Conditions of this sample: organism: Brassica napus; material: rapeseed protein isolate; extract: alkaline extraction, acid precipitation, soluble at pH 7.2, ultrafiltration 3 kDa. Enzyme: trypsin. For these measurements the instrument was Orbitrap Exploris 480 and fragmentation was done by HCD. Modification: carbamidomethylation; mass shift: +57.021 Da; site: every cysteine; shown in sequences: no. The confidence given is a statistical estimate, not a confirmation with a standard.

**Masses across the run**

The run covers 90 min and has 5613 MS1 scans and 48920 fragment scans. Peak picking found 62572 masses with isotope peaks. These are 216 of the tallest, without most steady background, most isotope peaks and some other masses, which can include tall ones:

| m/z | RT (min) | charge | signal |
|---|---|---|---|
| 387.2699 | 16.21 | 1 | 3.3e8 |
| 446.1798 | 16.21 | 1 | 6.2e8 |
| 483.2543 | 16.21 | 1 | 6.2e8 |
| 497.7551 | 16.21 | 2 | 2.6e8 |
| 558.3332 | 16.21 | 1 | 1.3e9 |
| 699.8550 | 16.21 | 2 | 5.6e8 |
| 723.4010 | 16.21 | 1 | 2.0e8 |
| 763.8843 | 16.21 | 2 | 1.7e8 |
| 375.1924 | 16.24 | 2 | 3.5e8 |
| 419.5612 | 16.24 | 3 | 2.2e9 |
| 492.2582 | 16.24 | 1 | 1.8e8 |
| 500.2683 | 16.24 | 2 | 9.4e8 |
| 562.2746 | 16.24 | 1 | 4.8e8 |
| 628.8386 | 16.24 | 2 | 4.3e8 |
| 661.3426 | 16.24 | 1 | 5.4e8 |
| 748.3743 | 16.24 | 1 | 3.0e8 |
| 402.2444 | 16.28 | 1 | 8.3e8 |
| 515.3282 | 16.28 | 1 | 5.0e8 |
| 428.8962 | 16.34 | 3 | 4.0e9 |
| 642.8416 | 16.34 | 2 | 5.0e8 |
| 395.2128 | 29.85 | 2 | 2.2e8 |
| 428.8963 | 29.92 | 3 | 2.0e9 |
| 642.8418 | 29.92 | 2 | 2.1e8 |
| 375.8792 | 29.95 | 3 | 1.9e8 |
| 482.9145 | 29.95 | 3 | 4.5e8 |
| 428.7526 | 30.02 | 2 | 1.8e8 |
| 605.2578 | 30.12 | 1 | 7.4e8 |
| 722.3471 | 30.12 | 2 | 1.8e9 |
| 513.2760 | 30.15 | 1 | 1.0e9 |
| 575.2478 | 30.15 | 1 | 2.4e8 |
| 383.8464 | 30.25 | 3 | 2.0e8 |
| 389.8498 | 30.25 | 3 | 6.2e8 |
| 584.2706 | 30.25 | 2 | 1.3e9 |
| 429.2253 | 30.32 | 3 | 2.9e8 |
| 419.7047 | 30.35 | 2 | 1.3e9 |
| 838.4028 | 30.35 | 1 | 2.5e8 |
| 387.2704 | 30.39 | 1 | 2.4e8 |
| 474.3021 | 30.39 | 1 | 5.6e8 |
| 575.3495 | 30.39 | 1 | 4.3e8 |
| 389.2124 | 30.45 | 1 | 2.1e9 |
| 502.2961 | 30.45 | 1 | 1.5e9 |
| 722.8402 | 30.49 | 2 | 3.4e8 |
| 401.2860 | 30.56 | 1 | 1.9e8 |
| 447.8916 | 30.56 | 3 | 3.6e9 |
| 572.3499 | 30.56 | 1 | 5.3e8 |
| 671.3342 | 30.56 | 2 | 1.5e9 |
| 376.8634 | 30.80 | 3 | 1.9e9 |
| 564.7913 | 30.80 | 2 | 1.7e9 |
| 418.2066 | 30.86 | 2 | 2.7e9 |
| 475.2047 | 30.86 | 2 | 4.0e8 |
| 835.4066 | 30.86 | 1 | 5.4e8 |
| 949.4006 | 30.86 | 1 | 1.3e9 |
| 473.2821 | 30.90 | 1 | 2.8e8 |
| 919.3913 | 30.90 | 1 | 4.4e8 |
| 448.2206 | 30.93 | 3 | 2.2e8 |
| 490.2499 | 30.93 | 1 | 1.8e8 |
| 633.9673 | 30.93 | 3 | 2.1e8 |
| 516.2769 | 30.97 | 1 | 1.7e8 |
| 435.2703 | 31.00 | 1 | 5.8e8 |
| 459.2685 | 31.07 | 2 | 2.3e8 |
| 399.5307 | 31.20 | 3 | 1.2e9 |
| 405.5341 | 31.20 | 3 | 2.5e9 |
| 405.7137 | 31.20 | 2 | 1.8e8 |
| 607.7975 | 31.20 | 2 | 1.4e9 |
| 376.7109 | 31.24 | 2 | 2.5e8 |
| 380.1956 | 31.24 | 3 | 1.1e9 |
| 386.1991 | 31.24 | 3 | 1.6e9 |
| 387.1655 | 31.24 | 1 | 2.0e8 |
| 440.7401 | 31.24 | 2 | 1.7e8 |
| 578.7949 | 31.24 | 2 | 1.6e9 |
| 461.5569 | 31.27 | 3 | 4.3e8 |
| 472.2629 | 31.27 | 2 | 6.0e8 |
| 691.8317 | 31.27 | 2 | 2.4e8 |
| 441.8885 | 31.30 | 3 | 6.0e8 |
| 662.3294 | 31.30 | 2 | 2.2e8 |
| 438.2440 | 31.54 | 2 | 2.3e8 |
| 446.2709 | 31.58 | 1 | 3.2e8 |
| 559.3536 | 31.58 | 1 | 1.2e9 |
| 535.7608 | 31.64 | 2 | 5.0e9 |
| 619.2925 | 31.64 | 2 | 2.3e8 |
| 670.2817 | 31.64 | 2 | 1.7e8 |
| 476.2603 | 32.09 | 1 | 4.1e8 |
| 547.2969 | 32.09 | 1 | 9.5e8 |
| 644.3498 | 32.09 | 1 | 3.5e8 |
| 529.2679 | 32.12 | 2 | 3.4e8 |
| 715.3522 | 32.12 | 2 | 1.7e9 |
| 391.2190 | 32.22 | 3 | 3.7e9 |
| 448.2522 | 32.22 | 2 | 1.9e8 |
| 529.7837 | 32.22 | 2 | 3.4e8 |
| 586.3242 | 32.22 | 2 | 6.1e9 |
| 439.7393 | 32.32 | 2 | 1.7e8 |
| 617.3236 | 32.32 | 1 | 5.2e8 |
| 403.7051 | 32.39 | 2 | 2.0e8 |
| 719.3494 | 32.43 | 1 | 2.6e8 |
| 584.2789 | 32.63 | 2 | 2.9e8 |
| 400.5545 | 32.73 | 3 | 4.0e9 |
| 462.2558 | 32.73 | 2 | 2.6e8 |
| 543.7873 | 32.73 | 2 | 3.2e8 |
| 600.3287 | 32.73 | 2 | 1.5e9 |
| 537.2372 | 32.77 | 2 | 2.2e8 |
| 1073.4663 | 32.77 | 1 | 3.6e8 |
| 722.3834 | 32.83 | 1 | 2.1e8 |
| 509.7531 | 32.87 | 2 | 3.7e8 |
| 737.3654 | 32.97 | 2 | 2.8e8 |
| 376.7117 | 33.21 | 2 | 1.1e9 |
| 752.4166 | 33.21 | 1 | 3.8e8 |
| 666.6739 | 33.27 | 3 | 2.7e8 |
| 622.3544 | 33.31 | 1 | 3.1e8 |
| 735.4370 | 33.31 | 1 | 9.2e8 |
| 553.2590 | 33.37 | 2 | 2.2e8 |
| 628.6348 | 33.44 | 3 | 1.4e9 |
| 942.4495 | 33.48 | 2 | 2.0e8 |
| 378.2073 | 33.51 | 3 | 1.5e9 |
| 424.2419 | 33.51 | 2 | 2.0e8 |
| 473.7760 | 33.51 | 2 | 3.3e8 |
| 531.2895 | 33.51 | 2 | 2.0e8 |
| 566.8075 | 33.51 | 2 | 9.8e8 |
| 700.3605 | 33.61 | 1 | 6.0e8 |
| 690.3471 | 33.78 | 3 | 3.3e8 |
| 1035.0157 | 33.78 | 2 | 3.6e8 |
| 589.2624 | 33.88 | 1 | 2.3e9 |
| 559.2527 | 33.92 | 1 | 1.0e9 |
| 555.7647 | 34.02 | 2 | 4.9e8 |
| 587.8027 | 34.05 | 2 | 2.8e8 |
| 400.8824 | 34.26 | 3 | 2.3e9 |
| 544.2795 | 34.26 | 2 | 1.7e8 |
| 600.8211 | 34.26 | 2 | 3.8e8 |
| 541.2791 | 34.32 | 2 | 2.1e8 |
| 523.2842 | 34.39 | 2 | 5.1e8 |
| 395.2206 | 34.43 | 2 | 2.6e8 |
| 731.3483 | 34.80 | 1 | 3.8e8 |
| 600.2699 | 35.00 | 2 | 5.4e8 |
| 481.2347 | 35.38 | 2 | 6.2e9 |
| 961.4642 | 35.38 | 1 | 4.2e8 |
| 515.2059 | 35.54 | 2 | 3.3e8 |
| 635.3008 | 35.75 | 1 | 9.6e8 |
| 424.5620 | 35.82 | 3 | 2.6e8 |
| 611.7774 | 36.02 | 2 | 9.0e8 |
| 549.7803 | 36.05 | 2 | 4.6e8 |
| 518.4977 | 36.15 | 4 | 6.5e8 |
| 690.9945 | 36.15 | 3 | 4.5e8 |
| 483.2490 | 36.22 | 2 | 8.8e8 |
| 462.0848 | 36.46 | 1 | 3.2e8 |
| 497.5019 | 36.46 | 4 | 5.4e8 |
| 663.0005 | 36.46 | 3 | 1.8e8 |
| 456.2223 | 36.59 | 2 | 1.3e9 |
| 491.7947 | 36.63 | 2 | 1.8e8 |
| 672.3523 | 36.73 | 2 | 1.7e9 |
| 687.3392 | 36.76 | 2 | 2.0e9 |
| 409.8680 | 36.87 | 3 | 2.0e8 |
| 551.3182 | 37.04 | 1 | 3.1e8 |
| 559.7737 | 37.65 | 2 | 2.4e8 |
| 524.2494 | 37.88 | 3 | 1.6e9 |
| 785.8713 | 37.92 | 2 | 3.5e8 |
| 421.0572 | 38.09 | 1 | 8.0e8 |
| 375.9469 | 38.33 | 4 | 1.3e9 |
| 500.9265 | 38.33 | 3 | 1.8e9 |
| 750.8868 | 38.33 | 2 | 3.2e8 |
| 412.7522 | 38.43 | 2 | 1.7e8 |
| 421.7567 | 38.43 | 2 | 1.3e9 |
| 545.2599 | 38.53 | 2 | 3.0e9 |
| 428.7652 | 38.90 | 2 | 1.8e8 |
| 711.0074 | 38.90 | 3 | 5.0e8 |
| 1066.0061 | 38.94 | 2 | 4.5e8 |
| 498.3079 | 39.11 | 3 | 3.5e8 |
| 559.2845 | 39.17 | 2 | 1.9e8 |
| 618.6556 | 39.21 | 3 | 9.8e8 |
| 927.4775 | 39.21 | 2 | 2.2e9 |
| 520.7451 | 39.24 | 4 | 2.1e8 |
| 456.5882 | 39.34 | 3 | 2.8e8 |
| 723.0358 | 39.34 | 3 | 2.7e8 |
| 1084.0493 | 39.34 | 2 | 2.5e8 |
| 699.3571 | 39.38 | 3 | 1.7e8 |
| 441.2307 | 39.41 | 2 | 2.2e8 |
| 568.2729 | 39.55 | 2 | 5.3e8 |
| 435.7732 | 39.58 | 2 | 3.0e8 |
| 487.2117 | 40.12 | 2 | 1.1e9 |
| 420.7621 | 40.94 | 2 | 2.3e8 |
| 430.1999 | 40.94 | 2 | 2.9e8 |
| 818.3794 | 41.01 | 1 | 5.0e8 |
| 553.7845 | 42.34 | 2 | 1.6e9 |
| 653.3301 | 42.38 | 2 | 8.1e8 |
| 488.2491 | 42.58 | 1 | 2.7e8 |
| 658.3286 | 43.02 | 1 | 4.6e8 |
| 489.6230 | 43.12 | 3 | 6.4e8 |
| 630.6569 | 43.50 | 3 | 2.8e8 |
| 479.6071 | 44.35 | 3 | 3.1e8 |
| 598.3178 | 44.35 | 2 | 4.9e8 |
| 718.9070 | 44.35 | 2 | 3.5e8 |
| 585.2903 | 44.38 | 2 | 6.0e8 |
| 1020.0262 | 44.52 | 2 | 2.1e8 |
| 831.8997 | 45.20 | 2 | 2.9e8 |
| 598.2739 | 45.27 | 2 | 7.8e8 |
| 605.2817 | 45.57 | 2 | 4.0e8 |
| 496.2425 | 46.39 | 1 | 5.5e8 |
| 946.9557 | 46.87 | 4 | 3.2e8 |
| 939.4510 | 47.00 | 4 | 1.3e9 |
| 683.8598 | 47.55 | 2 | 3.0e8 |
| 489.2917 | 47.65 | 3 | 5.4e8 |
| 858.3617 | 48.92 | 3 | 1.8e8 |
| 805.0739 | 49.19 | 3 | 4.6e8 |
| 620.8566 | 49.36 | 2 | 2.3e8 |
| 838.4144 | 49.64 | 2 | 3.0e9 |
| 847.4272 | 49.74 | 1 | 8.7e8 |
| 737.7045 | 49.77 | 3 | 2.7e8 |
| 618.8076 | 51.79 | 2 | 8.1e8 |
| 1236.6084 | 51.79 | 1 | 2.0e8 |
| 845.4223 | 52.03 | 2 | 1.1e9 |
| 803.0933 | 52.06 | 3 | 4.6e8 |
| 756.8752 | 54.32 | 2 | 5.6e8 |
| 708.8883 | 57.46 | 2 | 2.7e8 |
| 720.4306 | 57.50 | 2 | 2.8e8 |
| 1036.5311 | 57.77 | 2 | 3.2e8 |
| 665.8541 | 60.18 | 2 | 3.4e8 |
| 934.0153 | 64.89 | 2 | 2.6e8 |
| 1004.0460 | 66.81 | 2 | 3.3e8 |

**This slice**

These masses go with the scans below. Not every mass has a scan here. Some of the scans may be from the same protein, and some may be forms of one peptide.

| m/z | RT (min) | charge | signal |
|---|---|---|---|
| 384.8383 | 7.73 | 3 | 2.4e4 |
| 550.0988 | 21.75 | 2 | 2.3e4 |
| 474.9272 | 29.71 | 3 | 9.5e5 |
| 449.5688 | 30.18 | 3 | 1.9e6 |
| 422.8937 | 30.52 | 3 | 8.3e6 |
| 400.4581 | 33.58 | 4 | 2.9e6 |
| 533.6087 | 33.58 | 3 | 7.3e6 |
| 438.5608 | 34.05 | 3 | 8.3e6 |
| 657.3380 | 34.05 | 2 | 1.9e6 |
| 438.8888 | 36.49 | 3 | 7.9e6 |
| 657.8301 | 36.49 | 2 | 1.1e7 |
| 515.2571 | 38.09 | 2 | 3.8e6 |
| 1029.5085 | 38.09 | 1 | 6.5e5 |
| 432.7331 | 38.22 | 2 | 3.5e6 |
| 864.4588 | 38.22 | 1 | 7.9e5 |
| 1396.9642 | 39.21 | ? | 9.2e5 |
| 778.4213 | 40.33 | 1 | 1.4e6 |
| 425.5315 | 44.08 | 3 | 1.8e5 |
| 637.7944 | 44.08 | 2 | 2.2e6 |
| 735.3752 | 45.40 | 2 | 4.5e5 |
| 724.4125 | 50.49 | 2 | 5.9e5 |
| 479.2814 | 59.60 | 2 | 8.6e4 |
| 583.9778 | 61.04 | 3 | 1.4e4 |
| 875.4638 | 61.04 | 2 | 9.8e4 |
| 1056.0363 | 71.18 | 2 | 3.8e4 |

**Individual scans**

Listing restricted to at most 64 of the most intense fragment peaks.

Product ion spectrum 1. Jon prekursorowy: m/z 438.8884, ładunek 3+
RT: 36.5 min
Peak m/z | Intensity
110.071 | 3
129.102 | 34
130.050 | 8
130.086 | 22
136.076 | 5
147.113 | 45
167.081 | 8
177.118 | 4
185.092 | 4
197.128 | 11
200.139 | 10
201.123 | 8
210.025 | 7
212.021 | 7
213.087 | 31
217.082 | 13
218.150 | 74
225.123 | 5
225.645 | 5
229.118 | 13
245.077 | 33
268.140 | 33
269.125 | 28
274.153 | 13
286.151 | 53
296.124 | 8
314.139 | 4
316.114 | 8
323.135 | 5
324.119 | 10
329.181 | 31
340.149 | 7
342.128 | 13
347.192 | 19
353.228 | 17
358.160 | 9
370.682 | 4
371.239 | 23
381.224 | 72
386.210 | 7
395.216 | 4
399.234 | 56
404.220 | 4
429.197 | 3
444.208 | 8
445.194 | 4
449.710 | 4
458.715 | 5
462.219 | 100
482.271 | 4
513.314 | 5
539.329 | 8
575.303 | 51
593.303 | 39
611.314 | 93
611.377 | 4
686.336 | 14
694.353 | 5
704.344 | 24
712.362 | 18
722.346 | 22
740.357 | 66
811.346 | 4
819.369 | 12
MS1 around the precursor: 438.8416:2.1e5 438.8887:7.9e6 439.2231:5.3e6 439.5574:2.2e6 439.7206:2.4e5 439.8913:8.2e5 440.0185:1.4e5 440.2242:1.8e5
Potential peptides:
* ERIPDELDEAK 99%
From: Oleosin S1-2 (S1, C3S7F0)
Annotation: 147.113 y1, 218.150 y2, 347.192 y3, 462.219 y4, 575.303 y5, 704.344 y6, 819.369 y7, 458.715 y8++, 593.303 y10++, 286.151 b2, 399.234 b3, 611.314 b5, 740.357 b6, 370.682 b6++, 129.102 y1-H2O, 130.086 y1-NH3, 200.139 y2-H2O, 201.123 y2-NH3, 329.181 y3-H2O, 444.208 y4-H2O, 445.194 y4-NH3, 686.336 y6-H2O, 449.710 y8-H2O++, 268.140 b2-H2O, 269.125 b2-NH3, 381.224 b3-H2O, 722.346 b6-H2O, 371.239 a3, 712.362 a6, 185.092 int PD-CO, 213.087 int PD, 217.082 int DE-CO, 229.118 int LD, 245.077 int DE, 316.114 int DEA, 324.119 int PDE-H2O, 340.149 int DEL-H2O, 342.128 int PDE, 358.160 int DEL, 429.197 int LDEA, 482.271 int RIPD

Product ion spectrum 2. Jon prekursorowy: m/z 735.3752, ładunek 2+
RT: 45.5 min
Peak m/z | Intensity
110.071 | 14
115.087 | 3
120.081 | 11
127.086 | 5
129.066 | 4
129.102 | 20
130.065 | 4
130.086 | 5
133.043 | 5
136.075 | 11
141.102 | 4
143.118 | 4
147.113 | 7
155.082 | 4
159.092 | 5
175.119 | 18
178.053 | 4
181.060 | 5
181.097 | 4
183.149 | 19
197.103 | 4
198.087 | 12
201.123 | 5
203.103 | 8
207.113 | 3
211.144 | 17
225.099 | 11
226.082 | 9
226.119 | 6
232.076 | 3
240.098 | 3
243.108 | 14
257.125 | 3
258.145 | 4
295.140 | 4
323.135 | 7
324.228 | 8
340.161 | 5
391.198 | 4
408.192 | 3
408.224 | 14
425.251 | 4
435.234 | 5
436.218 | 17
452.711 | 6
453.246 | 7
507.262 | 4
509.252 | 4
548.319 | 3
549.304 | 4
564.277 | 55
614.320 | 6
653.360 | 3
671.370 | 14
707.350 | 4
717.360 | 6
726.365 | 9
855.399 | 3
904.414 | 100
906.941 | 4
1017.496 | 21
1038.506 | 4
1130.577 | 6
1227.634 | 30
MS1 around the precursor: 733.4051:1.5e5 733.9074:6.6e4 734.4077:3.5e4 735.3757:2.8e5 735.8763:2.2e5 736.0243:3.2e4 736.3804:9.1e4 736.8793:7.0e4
Potential peptides:
* QNPLLPQDPYER 50%
* QNPILPQDPYER 50%
Mass alone cannot separate the I and L versions.
From: glutathione transferase (DARMORV10_A03P26160.1, A0A816VJ47)
Annotation under the best match: 175.119 y1, 564.277 y4, 904.414 y7, 452.711 y7++, 1017.496 y8, 509.252 y8++, 1130.577 y9, 1227.634 y10, 614.320 y10++, 243.108 b2, 340.161 b3, 453.246 b4, 225.099 b2-H2O, 226.082 b2-NH3, 323.135 b3-NH3, 435.234 b4-H2O, 436.218 b4-NH3, 548.319 b5-H2O, 549.304 b5-NH3, 425.251 a4, 726.365 parent-H2O++, 183.149 int PL-CO, 211.144 int PL, 226.119 int PQ, 324.228 int PLL, 136.075 Y immonium

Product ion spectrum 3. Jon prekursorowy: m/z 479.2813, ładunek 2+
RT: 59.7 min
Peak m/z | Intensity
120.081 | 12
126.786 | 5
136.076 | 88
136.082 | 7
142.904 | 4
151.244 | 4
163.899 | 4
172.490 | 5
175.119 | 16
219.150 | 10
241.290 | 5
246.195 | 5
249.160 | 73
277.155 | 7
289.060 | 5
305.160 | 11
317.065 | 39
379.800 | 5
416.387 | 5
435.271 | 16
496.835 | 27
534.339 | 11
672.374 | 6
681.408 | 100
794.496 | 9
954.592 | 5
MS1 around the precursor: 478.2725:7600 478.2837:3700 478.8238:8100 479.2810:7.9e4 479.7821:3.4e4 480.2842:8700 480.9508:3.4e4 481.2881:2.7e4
Potential peptides:
* YIFVLFR 90%
From: Uncharacterized protein (HID58_065209, A0ABQ7ZC68)
Annotation: 175.119 y1, 435.271 y3, 534.339 y4, 681.408 y5, 794.496 y6, 277.155 b2, 305.160 y2-NH3, 249.160 a2, 120.081 F immonium, 136.076 Y immonium

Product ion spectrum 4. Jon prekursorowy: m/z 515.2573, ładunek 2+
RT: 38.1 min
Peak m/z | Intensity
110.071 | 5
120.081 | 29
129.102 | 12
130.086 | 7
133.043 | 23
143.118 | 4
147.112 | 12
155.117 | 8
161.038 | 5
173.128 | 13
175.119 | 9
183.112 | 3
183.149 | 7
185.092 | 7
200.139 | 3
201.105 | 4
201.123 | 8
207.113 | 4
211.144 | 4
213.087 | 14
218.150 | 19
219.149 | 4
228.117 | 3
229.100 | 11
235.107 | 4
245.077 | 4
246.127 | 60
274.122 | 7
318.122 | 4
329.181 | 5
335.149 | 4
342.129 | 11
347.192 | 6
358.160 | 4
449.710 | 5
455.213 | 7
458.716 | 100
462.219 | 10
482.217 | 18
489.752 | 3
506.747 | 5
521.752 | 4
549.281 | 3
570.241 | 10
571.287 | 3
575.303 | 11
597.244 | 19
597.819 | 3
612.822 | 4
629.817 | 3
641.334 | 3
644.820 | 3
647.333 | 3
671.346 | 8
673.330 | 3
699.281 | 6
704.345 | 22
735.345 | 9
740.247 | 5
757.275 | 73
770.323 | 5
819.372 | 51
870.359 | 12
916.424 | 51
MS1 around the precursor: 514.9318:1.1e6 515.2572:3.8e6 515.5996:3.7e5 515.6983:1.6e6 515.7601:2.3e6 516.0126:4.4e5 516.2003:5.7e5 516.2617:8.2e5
Compared with scan 1, this peptide measures about 285.14 Da lighter. The peaks in common include that scan's y1, y2, y3, y4, y5, y6, y7 and y8++. Shifted by that mass: scan 1's b6 to 455.213 (b4 here).
Potential peptides:
* IPDELDEAK 99%
From: Oleosin S1-2 (S1, C3S7F0)
Annotation: 147.112 y1, 218.150 y2, 347.192 y3, 462.219 y4, 575.303 y5, 704.345 y6, 819.372 y7, 916.424 y8, 458.716 y8++, 211.144 b2, 455.213 b4, 129.102 y1-H2O, 130.086 y1-NH3, 200.139 y2-H2O, 201.123 y2-NH3, 329.181 y3-H2O, 449.710 y8-H2O++, 183.149 a2, 506.747 parent-NH3++, 185.092 int PD-CO, 213.087 int PD, 245.077 int DE, 342.129 int PDE, 358.160 int DEL, 570.241 int PDELD, 699.281 int PDELDE
Likely co-fragmented peptide: CLCDFCR (2+, m/z 515.70): 175.119 y1, 274.122 b2, 335.149 y2, 482.217 y3, 597.244 y4, 757.275 y5, 870.359 y6

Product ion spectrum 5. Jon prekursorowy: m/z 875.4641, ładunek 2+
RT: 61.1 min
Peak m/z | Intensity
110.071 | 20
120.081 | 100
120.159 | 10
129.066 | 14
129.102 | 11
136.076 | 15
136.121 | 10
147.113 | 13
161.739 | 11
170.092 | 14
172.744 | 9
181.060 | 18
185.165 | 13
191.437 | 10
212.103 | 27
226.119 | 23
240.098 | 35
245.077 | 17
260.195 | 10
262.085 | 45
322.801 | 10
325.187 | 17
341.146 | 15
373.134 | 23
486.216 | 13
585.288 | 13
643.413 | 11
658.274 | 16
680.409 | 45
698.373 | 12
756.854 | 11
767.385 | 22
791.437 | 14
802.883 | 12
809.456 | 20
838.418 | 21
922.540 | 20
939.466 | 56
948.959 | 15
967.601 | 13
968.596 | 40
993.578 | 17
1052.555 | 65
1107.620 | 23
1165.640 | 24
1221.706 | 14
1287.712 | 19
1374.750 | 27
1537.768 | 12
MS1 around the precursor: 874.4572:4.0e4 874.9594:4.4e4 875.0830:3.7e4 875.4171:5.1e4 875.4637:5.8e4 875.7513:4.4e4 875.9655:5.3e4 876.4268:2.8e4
Potential peptides:
* LVDEQIITAGFVSMAR 90%
From: glutathione transferase (DARMORV10_A03P26160.1, A0A816VJ47)
Annotation: 767.385 y7, 838.418 y8, 939.466 y9, 1052.555 y10, 1165.640 y11, 1537.768 y14, 585.288 b5, 698.373 b6, 185.165 a2, 373.134 int DEQ, 486.216 int DEQI, 120.081 F immonium

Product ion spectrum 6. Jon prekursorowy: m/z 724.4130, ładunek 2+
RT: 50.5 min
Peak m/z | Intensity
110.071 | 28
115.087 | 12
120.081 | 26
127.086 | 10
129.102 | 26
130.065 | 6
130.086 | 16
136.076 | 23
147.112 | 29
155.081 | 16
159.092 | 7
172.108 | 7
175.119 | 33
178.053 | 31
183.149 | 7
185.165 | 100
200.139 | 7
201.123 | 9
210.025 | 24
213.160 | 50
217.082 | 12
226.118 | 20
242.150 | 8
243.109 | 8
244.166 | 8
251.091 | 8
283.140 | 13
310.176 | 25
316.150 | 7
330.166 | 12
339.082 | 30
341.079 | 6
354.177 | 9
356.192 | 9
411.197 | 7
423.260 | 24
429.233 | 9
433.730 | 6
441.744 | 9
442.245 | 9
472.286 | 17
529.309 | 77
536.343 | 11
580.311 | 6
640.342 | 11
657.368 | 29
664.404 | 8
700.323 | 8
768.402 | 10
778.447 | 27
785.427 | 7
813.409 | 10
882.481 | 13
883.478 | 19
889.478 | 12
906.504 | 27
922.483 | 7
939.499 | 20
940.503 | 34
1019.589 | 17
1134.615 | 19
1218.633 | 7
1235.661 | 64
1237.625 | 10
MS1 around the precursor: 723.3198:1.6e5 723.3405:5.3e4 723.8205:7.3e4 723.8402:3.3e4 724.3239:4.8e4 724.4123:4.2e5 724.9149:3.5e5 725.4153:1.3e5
Potential peptides:
* LVTDLQNQILYK 99%
From: PI31 proteasome regulator N-terminal domain-containing protein (HID58_026405, A0ABQ8CQS7)
Annotation: 147.112 y1, 310.176 y2, 423.260 y3, 536.343 y4, 664.404 y5, 778.447 y6, 906.504 y7, 1019.589 y8, 1134.615 y9, 1235.661 y10, 213.160 b2, 429.233 b4, 129.102 y1-H2O, 130.086 y1-NH3, 889.478 y7-NH3, 1218.633 y10-NH3, 185.165 a2, 316.150 int VTD, 330.166 int TDL, 356.192 int LQN, 136.076 Y immonium

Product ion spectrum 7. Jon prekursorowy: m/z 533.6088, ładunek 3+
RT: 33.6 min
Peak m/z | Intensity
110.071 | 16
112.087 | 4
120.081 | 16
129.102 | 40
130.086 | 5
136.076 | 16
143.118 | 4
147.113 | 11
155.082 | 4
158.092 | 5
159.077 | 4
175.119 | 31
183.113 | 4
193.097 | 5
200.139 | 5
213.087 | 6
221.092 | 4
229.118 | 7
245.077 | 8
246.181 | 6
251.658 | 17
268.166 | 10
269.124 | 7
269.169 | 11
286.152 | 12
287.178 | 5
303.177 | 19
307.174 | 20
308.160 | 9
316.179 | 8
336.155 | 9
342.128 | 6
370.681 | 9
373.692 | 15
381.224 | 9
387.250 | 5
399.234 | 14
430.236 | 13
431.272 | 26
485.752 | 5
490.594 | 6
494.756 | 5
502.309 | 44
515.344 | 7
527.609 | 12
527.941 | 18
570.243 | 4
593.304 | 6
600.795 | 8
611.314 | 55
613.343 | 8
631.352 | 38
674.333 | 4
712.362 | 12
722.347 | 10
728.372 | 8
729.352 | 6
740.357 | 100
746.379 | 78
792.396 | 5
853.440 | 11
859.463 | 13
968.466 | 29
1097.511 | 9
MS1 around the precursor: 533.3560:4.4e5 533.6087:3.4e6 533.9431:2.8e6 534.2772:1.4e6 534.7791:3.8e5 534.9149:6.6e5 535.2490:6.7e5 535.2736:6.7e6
Against scan 1, the neutral mass is about 284.16 Da heavier. Recurring here: scan 1's b2, b3, b5, b6 and b6++. Shifted by that mass: that scan's y1 to 431.272 (y3 here), y2 to 502.309 (y4 here), y3 to 631.352 (y5 here), y4 to 746.379 (y6 here), y5 to 859.463 (y7 here).
Potential peptides:
* ERIPDELDEAKQR 99%
From: Oleosin S1-2 (S1, C3S7F0)
Annotation: 175.119 y1, 303.177 y2, 431.272 y3, 502.309 y4, 251.658 y4++, 631.352 y5, 316.179 y5++, 746.379 y6, 373.692 y6++, 859.463 y7, 430.236 y7++, 494.756 y8++, 600.795 y10++, 490.594 y12+++, 286.152 b2, 399.234 b3, 611.314 b5, 740.357 b6, 370.681 b6++, 853.440 b7, 968.466 b8, 1097.511 b9, 158.092 y1-NH3, 613.343 y5-H2O, 307.174 y5-H2O++, 728.372 y6-H2O, 729.352 y6-NH3, 485.752 y8-H2O++, 269.124 b2-NH3, 381.224 b3-H2O, 593.304 b5-H2O, 722.347 b6-H2O, 712.362 a6, 527.609 parent-H2O+++, 200.139 int AK, 213.087 int PD, 229.118 int LD, 245.077 int DE, 342.128 int PDE, 570.243 int PDELD, 112.087 R-NH3 immonium, 527.941 parent-H2O+++ M+1

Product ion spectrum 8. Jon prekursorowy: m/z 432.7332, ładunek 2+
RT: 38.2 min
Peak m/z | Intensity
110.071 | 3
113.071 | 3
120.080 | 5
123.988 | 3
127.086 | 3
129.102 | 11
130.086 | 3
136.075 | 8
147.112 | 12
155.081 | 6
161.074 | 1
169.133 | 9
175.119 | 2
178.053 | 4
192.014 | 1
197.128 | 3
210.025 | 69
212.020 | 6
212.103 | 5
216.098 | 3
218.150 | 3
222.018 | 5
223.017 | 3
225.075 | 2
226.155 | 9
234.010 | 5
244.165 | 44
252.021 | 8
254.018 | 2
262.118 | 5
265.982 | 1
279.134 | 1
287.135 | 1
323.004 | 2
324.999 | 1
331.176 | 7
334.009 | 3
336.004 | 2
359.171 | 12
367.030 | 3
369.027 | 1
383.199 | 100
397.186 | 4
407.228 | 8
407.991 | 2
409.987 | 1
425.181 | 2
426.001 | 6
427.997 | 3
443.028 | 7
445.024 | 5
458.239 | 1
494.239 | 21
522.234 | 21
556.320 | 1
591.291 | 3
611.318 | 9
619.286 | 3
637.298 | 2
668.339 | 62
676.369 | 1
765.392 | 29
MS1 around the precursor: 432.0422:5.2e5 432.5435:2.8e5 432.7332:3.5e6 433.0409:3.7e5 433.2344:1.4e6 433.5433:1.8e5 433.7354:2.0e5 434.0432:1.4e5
Potential peptides:
* VPGGFYPK 99%
From: hypothetical protein (DARMORV10_A06P04770.1, A0A816S812)
Annotation: 147.112 y1, 244.165 y2, 407.228 y3, 611.318 y5, 668.339 y6, 765.392 y7, 383.199 y7++, 197.128 b2, 458.239 b5, 129.102 y1-H2O, 130.086 y1-NH3, 169.133 a2, 226.155 a3, 127.086 int PG-CO, 155.081 int PG, 212.103 int PGG, 262.118 int GGF, 359.171 int PGGF, 425.181 int GGFY, 522.234 int PGGFY, 619.286 int PGGFYP, 120.080 F immonium, 136.075 Y immonium

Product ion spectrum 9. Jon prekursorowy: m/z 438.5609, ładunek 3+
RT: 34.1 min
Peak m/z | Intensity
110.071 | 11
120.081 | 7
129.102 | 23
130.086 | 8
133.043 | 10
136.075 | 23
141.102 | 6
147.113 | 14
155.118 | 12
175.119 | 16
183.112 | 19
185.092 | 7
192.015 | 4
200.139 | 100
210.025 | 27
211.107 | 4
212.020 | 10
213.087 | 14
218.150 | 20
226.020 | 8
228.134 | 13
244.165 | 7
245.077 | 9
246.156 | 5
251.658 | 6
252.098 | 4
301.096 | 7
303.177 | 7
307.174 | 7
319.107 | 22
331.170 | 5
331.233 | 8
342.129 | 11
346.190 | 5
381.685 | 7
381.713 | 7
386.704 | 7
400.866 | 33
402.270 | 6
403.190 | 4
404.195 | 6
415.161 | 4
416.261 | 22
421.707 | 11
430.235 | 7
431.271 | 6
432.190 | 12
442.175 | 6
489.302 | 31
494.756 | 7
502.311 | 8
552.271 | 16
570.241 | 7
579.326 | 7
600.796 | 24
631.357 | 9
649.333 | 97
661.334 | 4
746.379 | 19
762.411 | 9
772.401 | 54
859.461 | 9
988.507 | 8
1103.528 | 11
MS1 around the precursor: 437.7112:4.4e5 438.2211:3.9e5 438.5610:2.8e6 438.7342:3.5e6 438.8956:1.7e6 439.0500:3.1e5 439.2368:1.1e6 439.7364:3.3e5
Relative to scan 4, the neutral mass is about 284.16 Da heavier. Shifted by that mass: that scan's y1 to 431.271 (y3 here), y2 to 502.311 (y4 here), y3 to 631.357 (y5 here), y4 to 746.379 (y6 here), y5 to 859.461 (y7 here).
Potential peptides:
* IPDELDEAKQR 99%
From: Oleosin S1-2 (S1, C3S7F0)
Annotation: 175.119 y1, 303.177 y2, 431.271 y3, 502.311 y4, 251.658 y4++, 631.357 y5, 746.379 y6, 859.461 y7, 430.235 y7++, 988.507 y8, 494.756 y8++, 1103.528 y9, 552.271 y9++, 600.796 y10++, 400.866 y10+++, 307.174 y5-H2O++

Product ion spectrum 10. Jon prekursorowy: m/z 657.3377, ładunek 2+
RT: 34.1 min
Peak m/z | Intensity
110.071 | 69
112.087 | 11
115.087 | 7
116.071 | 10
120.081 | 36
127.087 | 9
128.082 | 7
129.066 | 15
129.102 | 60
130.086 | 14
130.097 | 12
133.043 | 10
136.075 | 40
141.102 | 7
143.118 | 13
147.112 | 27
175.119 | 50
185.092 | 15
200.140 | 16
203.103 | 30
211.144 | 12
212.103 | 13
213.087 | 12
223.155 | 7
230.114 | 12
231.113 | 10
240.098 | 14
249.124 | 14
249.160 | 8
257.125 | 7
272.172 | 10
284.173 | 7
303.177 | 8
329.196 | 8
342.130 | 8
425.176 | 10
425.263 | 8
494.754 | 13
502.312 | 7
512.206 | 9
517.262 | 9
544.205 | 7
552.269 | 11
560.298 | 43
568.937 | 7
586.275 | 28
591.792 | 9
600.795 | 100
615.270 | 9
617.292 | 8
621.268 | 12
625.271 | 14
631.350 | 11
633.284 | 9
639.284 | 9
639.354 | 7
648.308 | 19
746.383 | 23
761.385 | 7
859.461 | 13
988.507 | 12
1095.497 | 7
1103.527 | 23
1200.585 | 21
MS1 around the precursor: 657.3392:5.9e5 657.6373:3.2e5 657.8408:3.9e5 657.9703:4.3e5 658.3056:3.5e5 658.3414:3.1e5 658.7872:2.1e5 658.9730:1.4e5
Same neutral mass as scan 9, in a different charge state and at about the same time. Recurring here: that scan's y5, y6, y7, y8, y8++, y9, y9++ and y10++.
Potential peptides:
* IPDELDEAKQR 99%
From: Oleosin S1-2 (S1, C3S7F0)
Annotation: 175.119 y1, 303.177 y2, 502.312 y4, 631.350 y5, 746.383 y6, 859.461 y7, 988.507 y8, 494.754 y8++, 1103.527 y9, 552.269 y9++, 1200.585 y10, 600.795 y10++, 211.144 b2, 591.792 y10-H2O++, 342.130 int PDE, 112.087 R-NH3 immonium

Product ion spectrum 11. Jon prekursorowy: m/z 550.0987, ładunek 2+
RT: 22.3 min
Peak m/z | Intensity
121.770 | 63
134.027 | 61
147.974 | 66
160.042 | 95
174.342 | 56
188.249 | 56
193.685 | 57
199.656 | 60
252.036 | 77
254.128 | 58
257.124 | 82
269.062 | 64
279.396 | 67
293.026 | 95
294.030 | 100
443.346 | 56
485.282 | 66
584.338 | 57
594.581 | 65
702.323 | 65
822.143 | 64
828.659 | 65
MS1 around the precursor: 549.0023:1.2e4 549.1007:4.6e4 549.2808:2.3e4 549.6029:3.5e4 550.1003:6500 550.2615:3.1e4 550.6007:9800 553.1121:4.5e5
Potential peptides: no reliable match

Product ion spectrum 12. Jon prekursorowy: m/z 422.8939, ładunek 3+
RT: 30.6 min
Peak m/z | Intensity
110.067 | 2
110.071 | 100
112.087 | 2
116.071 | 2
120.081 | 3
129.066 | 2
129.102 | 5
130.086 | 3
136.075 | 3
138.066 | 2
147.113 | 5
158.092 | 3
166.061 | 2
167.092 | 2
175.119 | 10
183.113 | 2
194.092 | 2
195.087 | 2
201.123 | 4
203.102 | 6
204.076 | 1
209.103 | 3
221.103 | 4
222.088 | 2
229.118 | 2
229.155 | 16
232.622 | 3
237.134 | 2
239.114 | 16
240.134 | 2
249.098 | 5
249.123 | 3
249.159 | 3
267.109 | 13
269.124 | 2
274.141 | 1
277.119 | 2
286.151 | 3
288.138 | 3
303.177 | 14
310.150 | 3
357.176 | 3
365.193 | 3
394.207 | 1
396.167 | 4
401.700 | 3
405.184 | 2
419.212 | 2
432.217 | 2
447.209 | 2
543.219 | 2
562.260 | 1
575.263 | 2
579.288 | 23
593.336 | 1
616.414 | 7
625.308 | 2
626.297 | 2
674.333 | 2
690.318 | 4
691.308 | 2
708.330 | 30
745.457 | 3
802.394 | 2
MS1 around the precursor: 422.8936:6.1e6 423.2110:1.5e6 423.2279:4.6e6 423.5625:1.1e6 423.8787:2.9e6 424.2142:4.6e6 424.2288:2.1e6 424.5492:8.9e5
Potential peptides:
* THAHQVQVHPL 99%
From: Oleosin S1-2 (S1, C3S7F0)
Annotation: 229.155 y2, 593.336 y5, 239.114 b2, 310.150 b3, 447.209 b4, 575.263 b5, 288.138 b5++, 674.333 b6, 802.394 b7, 401.700 b7++, 221.103 b2-H2O, 419.212 a4, 209.103 int HA, 237.134 int VH, 365.193 int HQV, 110.071 H immonium

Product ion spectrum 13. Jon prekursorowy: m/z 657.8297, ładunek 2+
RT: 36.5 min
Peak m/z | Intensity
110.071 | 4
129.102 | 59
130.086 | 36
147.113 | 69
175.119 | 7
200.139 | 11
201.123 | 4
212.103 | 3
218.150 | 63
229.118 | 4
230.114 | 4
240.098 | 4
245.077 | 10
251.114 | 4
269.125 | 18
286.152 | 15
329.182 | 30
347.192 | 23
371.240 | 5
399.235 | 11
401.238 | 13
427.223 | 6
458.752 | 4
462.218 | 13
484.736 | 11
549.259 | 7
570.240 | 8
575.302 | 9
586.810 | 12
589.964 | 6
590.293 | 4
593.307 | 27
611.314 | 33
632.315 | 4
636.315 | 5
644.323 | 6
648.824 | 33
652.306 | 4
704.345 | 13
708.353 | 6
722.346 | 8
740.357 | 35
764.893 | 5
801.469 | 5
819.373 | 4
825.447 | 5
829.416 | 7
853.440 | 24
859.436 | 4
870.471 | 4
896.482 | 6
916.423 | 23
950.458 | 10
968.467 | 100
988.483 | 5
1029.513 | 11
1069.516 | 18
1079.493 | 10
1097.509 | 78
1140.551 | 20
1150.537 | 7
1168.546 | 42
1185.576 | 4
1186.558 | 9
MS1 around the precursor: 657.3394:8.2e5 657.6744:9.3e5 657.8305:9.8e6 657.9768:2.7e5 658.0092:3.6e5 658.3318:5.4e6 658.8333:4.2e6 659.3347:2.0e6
The same neutral mass as scan 1, in a different charge state and at about the same time. Shared peaks include that scan's y1, y2, y3, y4, y5, y6, y7 and y10++.
Potential peptides:
* ERIPDELDEAK 99%
From: Oleosin S1-2 (S1, C3S7F0)
Annotation: 147.113 y1, 218.150 y2, 347.192 y3, 462.218 y4, 575.302 y5, 704.345 y6, 819.373 y7, 916.423 y8, 1029.513 y9, 593.307 y10++, 286.152 b2, 399.235 b3, 611.314 b5, 740.357 b6, 853.440 b7, 427.223 b7++, 968.467 b8, 484.736 b8++, 1097.509 b9, 549.259 b9++, 1168.546 b10, 129.102 y1-H2O, 130.086 y1-NH3, 200.139 y2-H2O, 201.123 y2-NH3, 329.182 y3-H2O, 269.125 b2-NH3, 722.346 b6-H2O, 950.458 b8-H2O, 1079.493 b9-H2O, 1150.537 b10-H2O, 371.240 a3, 825.447 a7, 1069.516 a9, 1140.551 a10, 648.824 parent-H2O++, 229.118 int LD, 245.077 int DE, 570.240 int PDELD

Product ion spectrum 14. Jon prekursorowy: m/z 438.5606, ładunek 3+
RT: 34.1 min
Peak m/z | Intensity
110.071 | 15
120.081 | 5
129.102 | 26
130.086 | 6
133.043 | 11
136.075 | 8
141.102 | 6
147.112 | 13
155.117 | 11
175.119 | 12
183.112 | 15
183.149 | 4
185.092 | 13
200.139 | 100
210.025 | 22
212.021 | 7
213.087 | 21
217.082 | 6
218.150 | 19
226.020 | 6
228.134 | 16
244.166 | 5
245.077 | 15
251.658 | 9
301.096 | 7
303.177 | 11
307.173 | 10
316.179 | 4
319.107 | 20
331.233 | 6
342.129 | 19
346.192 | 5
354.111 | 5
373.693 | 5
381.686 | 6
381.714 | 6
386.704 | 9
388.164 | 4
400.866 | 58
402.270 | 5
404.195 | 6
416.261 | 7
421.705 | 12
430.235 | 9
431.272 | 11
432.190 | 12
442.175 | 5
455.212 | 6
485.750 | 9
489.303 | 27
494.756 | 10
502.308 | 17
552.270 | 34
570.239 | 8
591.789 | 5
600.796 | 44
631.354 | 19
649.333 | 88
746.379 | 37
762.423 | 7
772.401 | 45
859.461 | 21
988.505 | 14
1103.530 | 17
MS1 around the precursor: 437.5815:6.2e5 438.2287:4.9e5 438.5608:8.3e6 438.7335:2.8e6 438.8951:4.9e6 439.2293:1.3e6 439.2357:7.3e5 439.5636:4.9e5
Same neutral mass as scan 10, at another charge and at about the same time. Shared peaks include scan 10's y5, y6, y7, y8, y8++, y9, y9++ and y10++.
Potential peptides:
* IPDELDEAKQR 99%
From: Oleosin S1-2 (S1, C3S7F0)
Annotation: 175.119 y1, 303.177 y2, 431.272 y3, 502.308 y4, 251.658 y4++, 631.354 y5, 316.179 y5++, 746.379 y6, 373.693 y6++, 859.461 y7, 430.235 y7++, 988.505 y8, 494.756 y8++, 1103.530 y9, 552.270 y9++, 600.796 y10++, 400.866 y10+++, 455.212 b4, 307.173 y5-H2O++, 485.750 y8-H2O++, 591.789 y10-H2O++, 183.149 a2, 342.129 int PDE, 570.239 int PDELD

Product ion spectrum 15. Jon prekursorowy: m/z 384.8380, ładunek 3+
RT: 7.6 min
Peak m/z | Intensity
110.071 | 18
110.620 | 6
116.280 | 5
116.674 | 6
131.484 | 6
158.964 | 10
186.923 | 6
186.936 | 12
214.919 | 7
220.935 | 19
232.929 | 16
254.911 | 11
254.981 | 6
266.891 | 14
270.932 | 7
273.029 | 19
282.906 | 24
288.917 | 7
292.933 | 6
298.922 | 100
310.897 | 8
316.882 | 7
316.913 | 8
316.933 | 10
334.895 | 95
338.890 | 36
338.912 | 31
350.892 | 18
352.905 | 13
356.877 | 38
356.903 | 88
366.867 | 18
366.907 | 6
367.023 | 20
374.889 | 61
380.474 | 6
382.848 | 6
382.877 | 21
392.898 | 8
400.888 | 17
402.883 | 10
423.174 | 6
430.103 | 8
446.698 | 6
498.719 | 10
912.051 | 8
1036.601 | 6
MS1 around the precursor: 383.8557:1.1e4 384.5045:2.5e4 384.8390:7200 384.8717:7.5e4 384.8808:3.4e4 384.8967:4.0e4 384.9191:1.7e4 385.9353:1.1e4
Potential peptides: unidentified

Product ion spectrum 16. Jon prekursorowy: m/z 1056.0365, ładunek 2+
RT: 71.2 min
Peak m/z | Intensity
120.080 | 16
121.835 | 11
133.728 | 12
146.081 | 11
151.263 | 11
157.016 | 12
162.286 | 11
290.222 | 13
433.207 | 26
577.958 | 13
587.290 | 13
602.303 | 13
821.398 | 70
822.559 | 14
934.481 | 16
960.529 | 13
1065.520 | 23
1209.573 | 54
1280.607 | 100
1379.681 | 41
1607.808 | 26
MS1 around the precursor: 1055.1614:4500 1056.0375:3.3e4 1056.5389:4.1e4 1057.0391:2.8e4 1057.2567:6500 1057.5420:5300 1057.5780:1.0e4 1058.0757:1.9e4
Potential peptides:
* SVGFLDLVAGSMIPFCLER 90%
From: glutathione transferase (DARMORV10_A03P26160.1, A0A816VJ47)
Annotation: 821.398 y6, 934.481 y7, 1065.520 y8, 1209.573 y10, 1280.607 y11, 1379.681 y12, 433.207 int GFLD, 120.080 F immonium

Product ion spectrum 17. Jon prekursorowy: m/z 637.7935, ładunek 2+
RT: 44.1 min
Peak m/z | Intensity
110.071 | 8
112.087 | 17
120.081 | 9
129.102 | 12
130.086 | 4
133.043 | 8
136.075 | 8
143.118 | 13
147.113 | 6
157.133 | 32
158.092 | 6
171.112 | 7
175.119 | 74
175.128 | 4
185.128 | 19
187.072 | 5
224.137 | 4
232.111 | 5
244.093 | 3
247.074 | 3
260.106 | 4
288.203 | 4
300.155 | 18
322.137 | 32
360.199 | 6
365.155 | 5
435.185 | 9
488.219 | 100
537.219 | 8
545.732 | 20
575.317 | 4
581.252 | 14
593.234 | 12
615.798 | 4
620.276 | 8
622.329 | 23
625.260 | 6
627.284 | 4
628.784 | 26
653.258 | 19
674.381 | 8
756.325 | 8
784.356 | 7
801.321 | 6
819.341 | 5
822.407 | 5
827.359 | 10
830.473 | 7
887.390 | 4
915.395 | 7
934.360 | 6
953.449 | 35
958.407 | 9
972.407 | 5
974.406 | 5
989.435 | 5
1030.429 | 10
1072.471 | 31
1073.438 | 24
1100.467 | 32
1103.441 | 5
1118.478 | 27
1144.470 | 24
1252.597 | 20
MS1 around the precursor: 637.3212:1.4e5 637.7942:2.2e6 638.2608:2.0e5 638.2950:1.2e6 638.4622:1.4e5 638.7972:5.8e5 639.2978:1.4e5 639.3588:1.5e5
Potential peptides:
* LADMAEYVGQR plus a sodium ion in place of a proton (+21.982 Da), site not determined 90%
From: a variant or close relative of Oleosin S1-2 (S1, C3S7F0)
Annotation: 175.119 y1, 360.199 y3, 622.329 y5, 822.407 y7, 953.449 y8, 545.732 y9++, 581.252 y10++, 185.128 b2, 322.137 b3, 653.258 b6, 915.395 b8, 972.407 b9, 1100.467 b10, 158.092 y1-NH3, 1073.438 y9-NH3, 537.219 y9-NH3++, 1144.470 y10-NH3, 157.133 a2, 625.260 a6, 887.390 a8, 1072.471 a10, 628.784 parent-H2O++, 112.087 R-NH3 immonium, 136.075 Y immonium

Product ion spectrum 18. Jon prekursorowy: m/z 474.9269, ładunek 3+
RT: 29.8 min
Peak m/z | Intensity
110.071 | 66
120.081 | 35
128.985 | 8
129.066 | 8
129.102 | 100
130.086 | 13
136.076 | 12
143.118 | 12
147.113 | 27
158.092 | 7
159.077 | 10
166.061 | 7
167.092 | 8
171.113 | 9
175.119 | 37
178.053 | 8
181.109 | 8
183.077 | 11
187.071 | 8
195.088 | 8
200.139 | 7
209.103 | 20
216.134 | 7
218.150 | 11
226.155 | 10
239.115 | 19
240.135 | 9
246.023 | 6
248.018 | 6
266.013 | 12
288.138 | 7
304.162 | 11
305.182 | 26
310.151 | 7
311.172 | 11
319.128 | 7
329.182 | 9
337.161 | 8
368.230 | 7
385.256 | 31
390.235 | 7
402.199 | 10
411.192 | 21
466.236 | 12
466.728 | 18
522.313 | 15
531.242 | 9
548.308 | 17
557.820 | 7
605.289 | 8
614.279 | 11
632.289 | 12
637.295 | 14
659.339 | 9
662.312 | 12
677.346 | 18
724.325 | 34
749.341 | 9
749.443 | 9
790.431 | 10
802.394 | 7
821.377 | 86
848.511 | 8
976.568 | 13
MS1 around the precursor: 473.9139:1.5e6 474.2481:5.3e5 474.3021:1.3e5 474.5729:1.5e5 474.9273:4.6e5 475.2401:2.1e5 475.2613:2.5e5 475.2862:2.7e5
Against scan 12, this peptide measures about 156.10 Da heavier. Shared peaks include that scan's b2, b3, b5++ and b7. Shifted by that mass: that scan's y2 to 385.256 (y3 here), y5 to 749.443 (y6 here).
Potential peptides:
* THAHQVQVHPLR 99%
From: Oleosin S1-2 (S1, C3S7F0)
Annotation: 175.119 y1, 385.256 y3, 522.313 y4, 749.443 y6, 848.511 y7, 976.568 y8, 239.115 b2, 310.151 b3, 288.138 b5++, 802.394 b7, 158.092 y1-NH3, 368.230 y3-NH3, 337.161 int AHQ, 110.071 H immonium
Likely co-fragmented peptide: SKADETLESAKDK (3+, m/z 474.57): 147.113 y1, 216.134 b2, 390.235 y3, 402.199 b4, 531.242 b5, 548.308 y5, 632.289 b6, 677.346 y6, 790.431 y7

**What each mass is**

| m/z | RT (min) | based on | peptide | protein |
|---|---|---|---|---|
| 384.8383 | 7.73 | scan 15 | no label | - |
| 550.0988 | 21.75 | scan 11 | no label | - |
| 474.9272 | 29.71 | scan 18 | THAHQVQVHPLR | S1 |
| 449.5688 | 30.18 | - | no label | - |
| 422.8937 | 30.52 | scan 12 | THAHQVQVHPL | S1 |
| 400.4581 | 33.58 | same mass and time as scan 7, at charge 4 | ERIPDELDEAKQR | S1 |
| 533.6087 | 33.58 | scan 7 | ERIPDELDEAKQR | S1 |
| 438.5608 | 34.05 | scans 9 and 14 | IPDELDEAKQR | S1 |
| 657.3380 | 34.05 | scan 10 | IPDELDEAKQR | S1 |
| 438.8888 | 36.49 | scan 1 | ERIPDELDEAK | S1 |
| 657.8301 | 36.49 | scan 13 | ERIPDELDEAK | S1 |
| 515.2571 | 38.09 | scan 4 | IPDELDEAK | S1 |
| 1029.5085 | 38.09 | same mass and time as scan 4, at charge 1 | IPDELDEAK | S1 |
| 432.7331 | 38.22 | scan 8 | VPGGFYPK | hypothetical protein (A0A816S812) |
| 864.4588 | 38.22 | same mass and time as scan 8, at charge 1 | VPGGFYPK | hypothetical protein (A0A816S812) |
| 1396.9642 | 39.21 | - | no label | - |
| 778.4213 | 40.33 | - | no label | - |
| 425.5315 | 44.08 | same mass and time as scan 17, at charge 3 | LADMAEYVGQR + a sodium ion in place of a proton (+21.982 Da) (site open) | a variant or close relative of S1 |
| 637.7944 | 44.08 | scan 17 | LADMAEYVGQR and a sodium ion in place of a proton (+21.982 Da), position not fixed by the fragments | a variant or close relative of S1 |
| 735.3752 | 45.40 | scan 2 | QNPLLPQDPYER (I or L uncertain) | glutathione transferase (A0A816VJ47) |
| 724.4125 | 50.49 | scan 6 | LVTDLQNQILYK | PI31 proteasome regulator N-terminal domain-containing protein (A0ABQ8CQS7) |
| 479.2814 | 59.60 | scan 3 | YIFVLFR | Uncharacterized protein (A0ABQ7ZC68) |
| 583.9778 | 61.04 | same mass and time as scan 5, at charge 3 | LVDEQIITAGFVSMAR | glutathione transferase (A0A816VJ47) |
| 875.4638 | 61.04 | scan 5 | LVDEQIITAGFVSMAR | glutathione transferase (A0A816VJ47) |
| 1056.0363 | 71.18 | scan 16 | SVGFLDLVAGSMIPFCLER | glutathione transferase (A0A816VJ47) |

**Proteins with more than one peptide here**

- Scans 1, 4, 7, 9, 10, 12, 13, 14, 17 and 18: 7 peptides of Oleosin S1-2 (S1, C3S7F0) or of its close relatives.
- Scans 2, 5 and 16: 3 peptides of glutathione transferase (DARMORV10_A03P26160.1, A0A816VJ47). These scans cover residues 82-93, 102-117 and 151-169 of its 224 residues.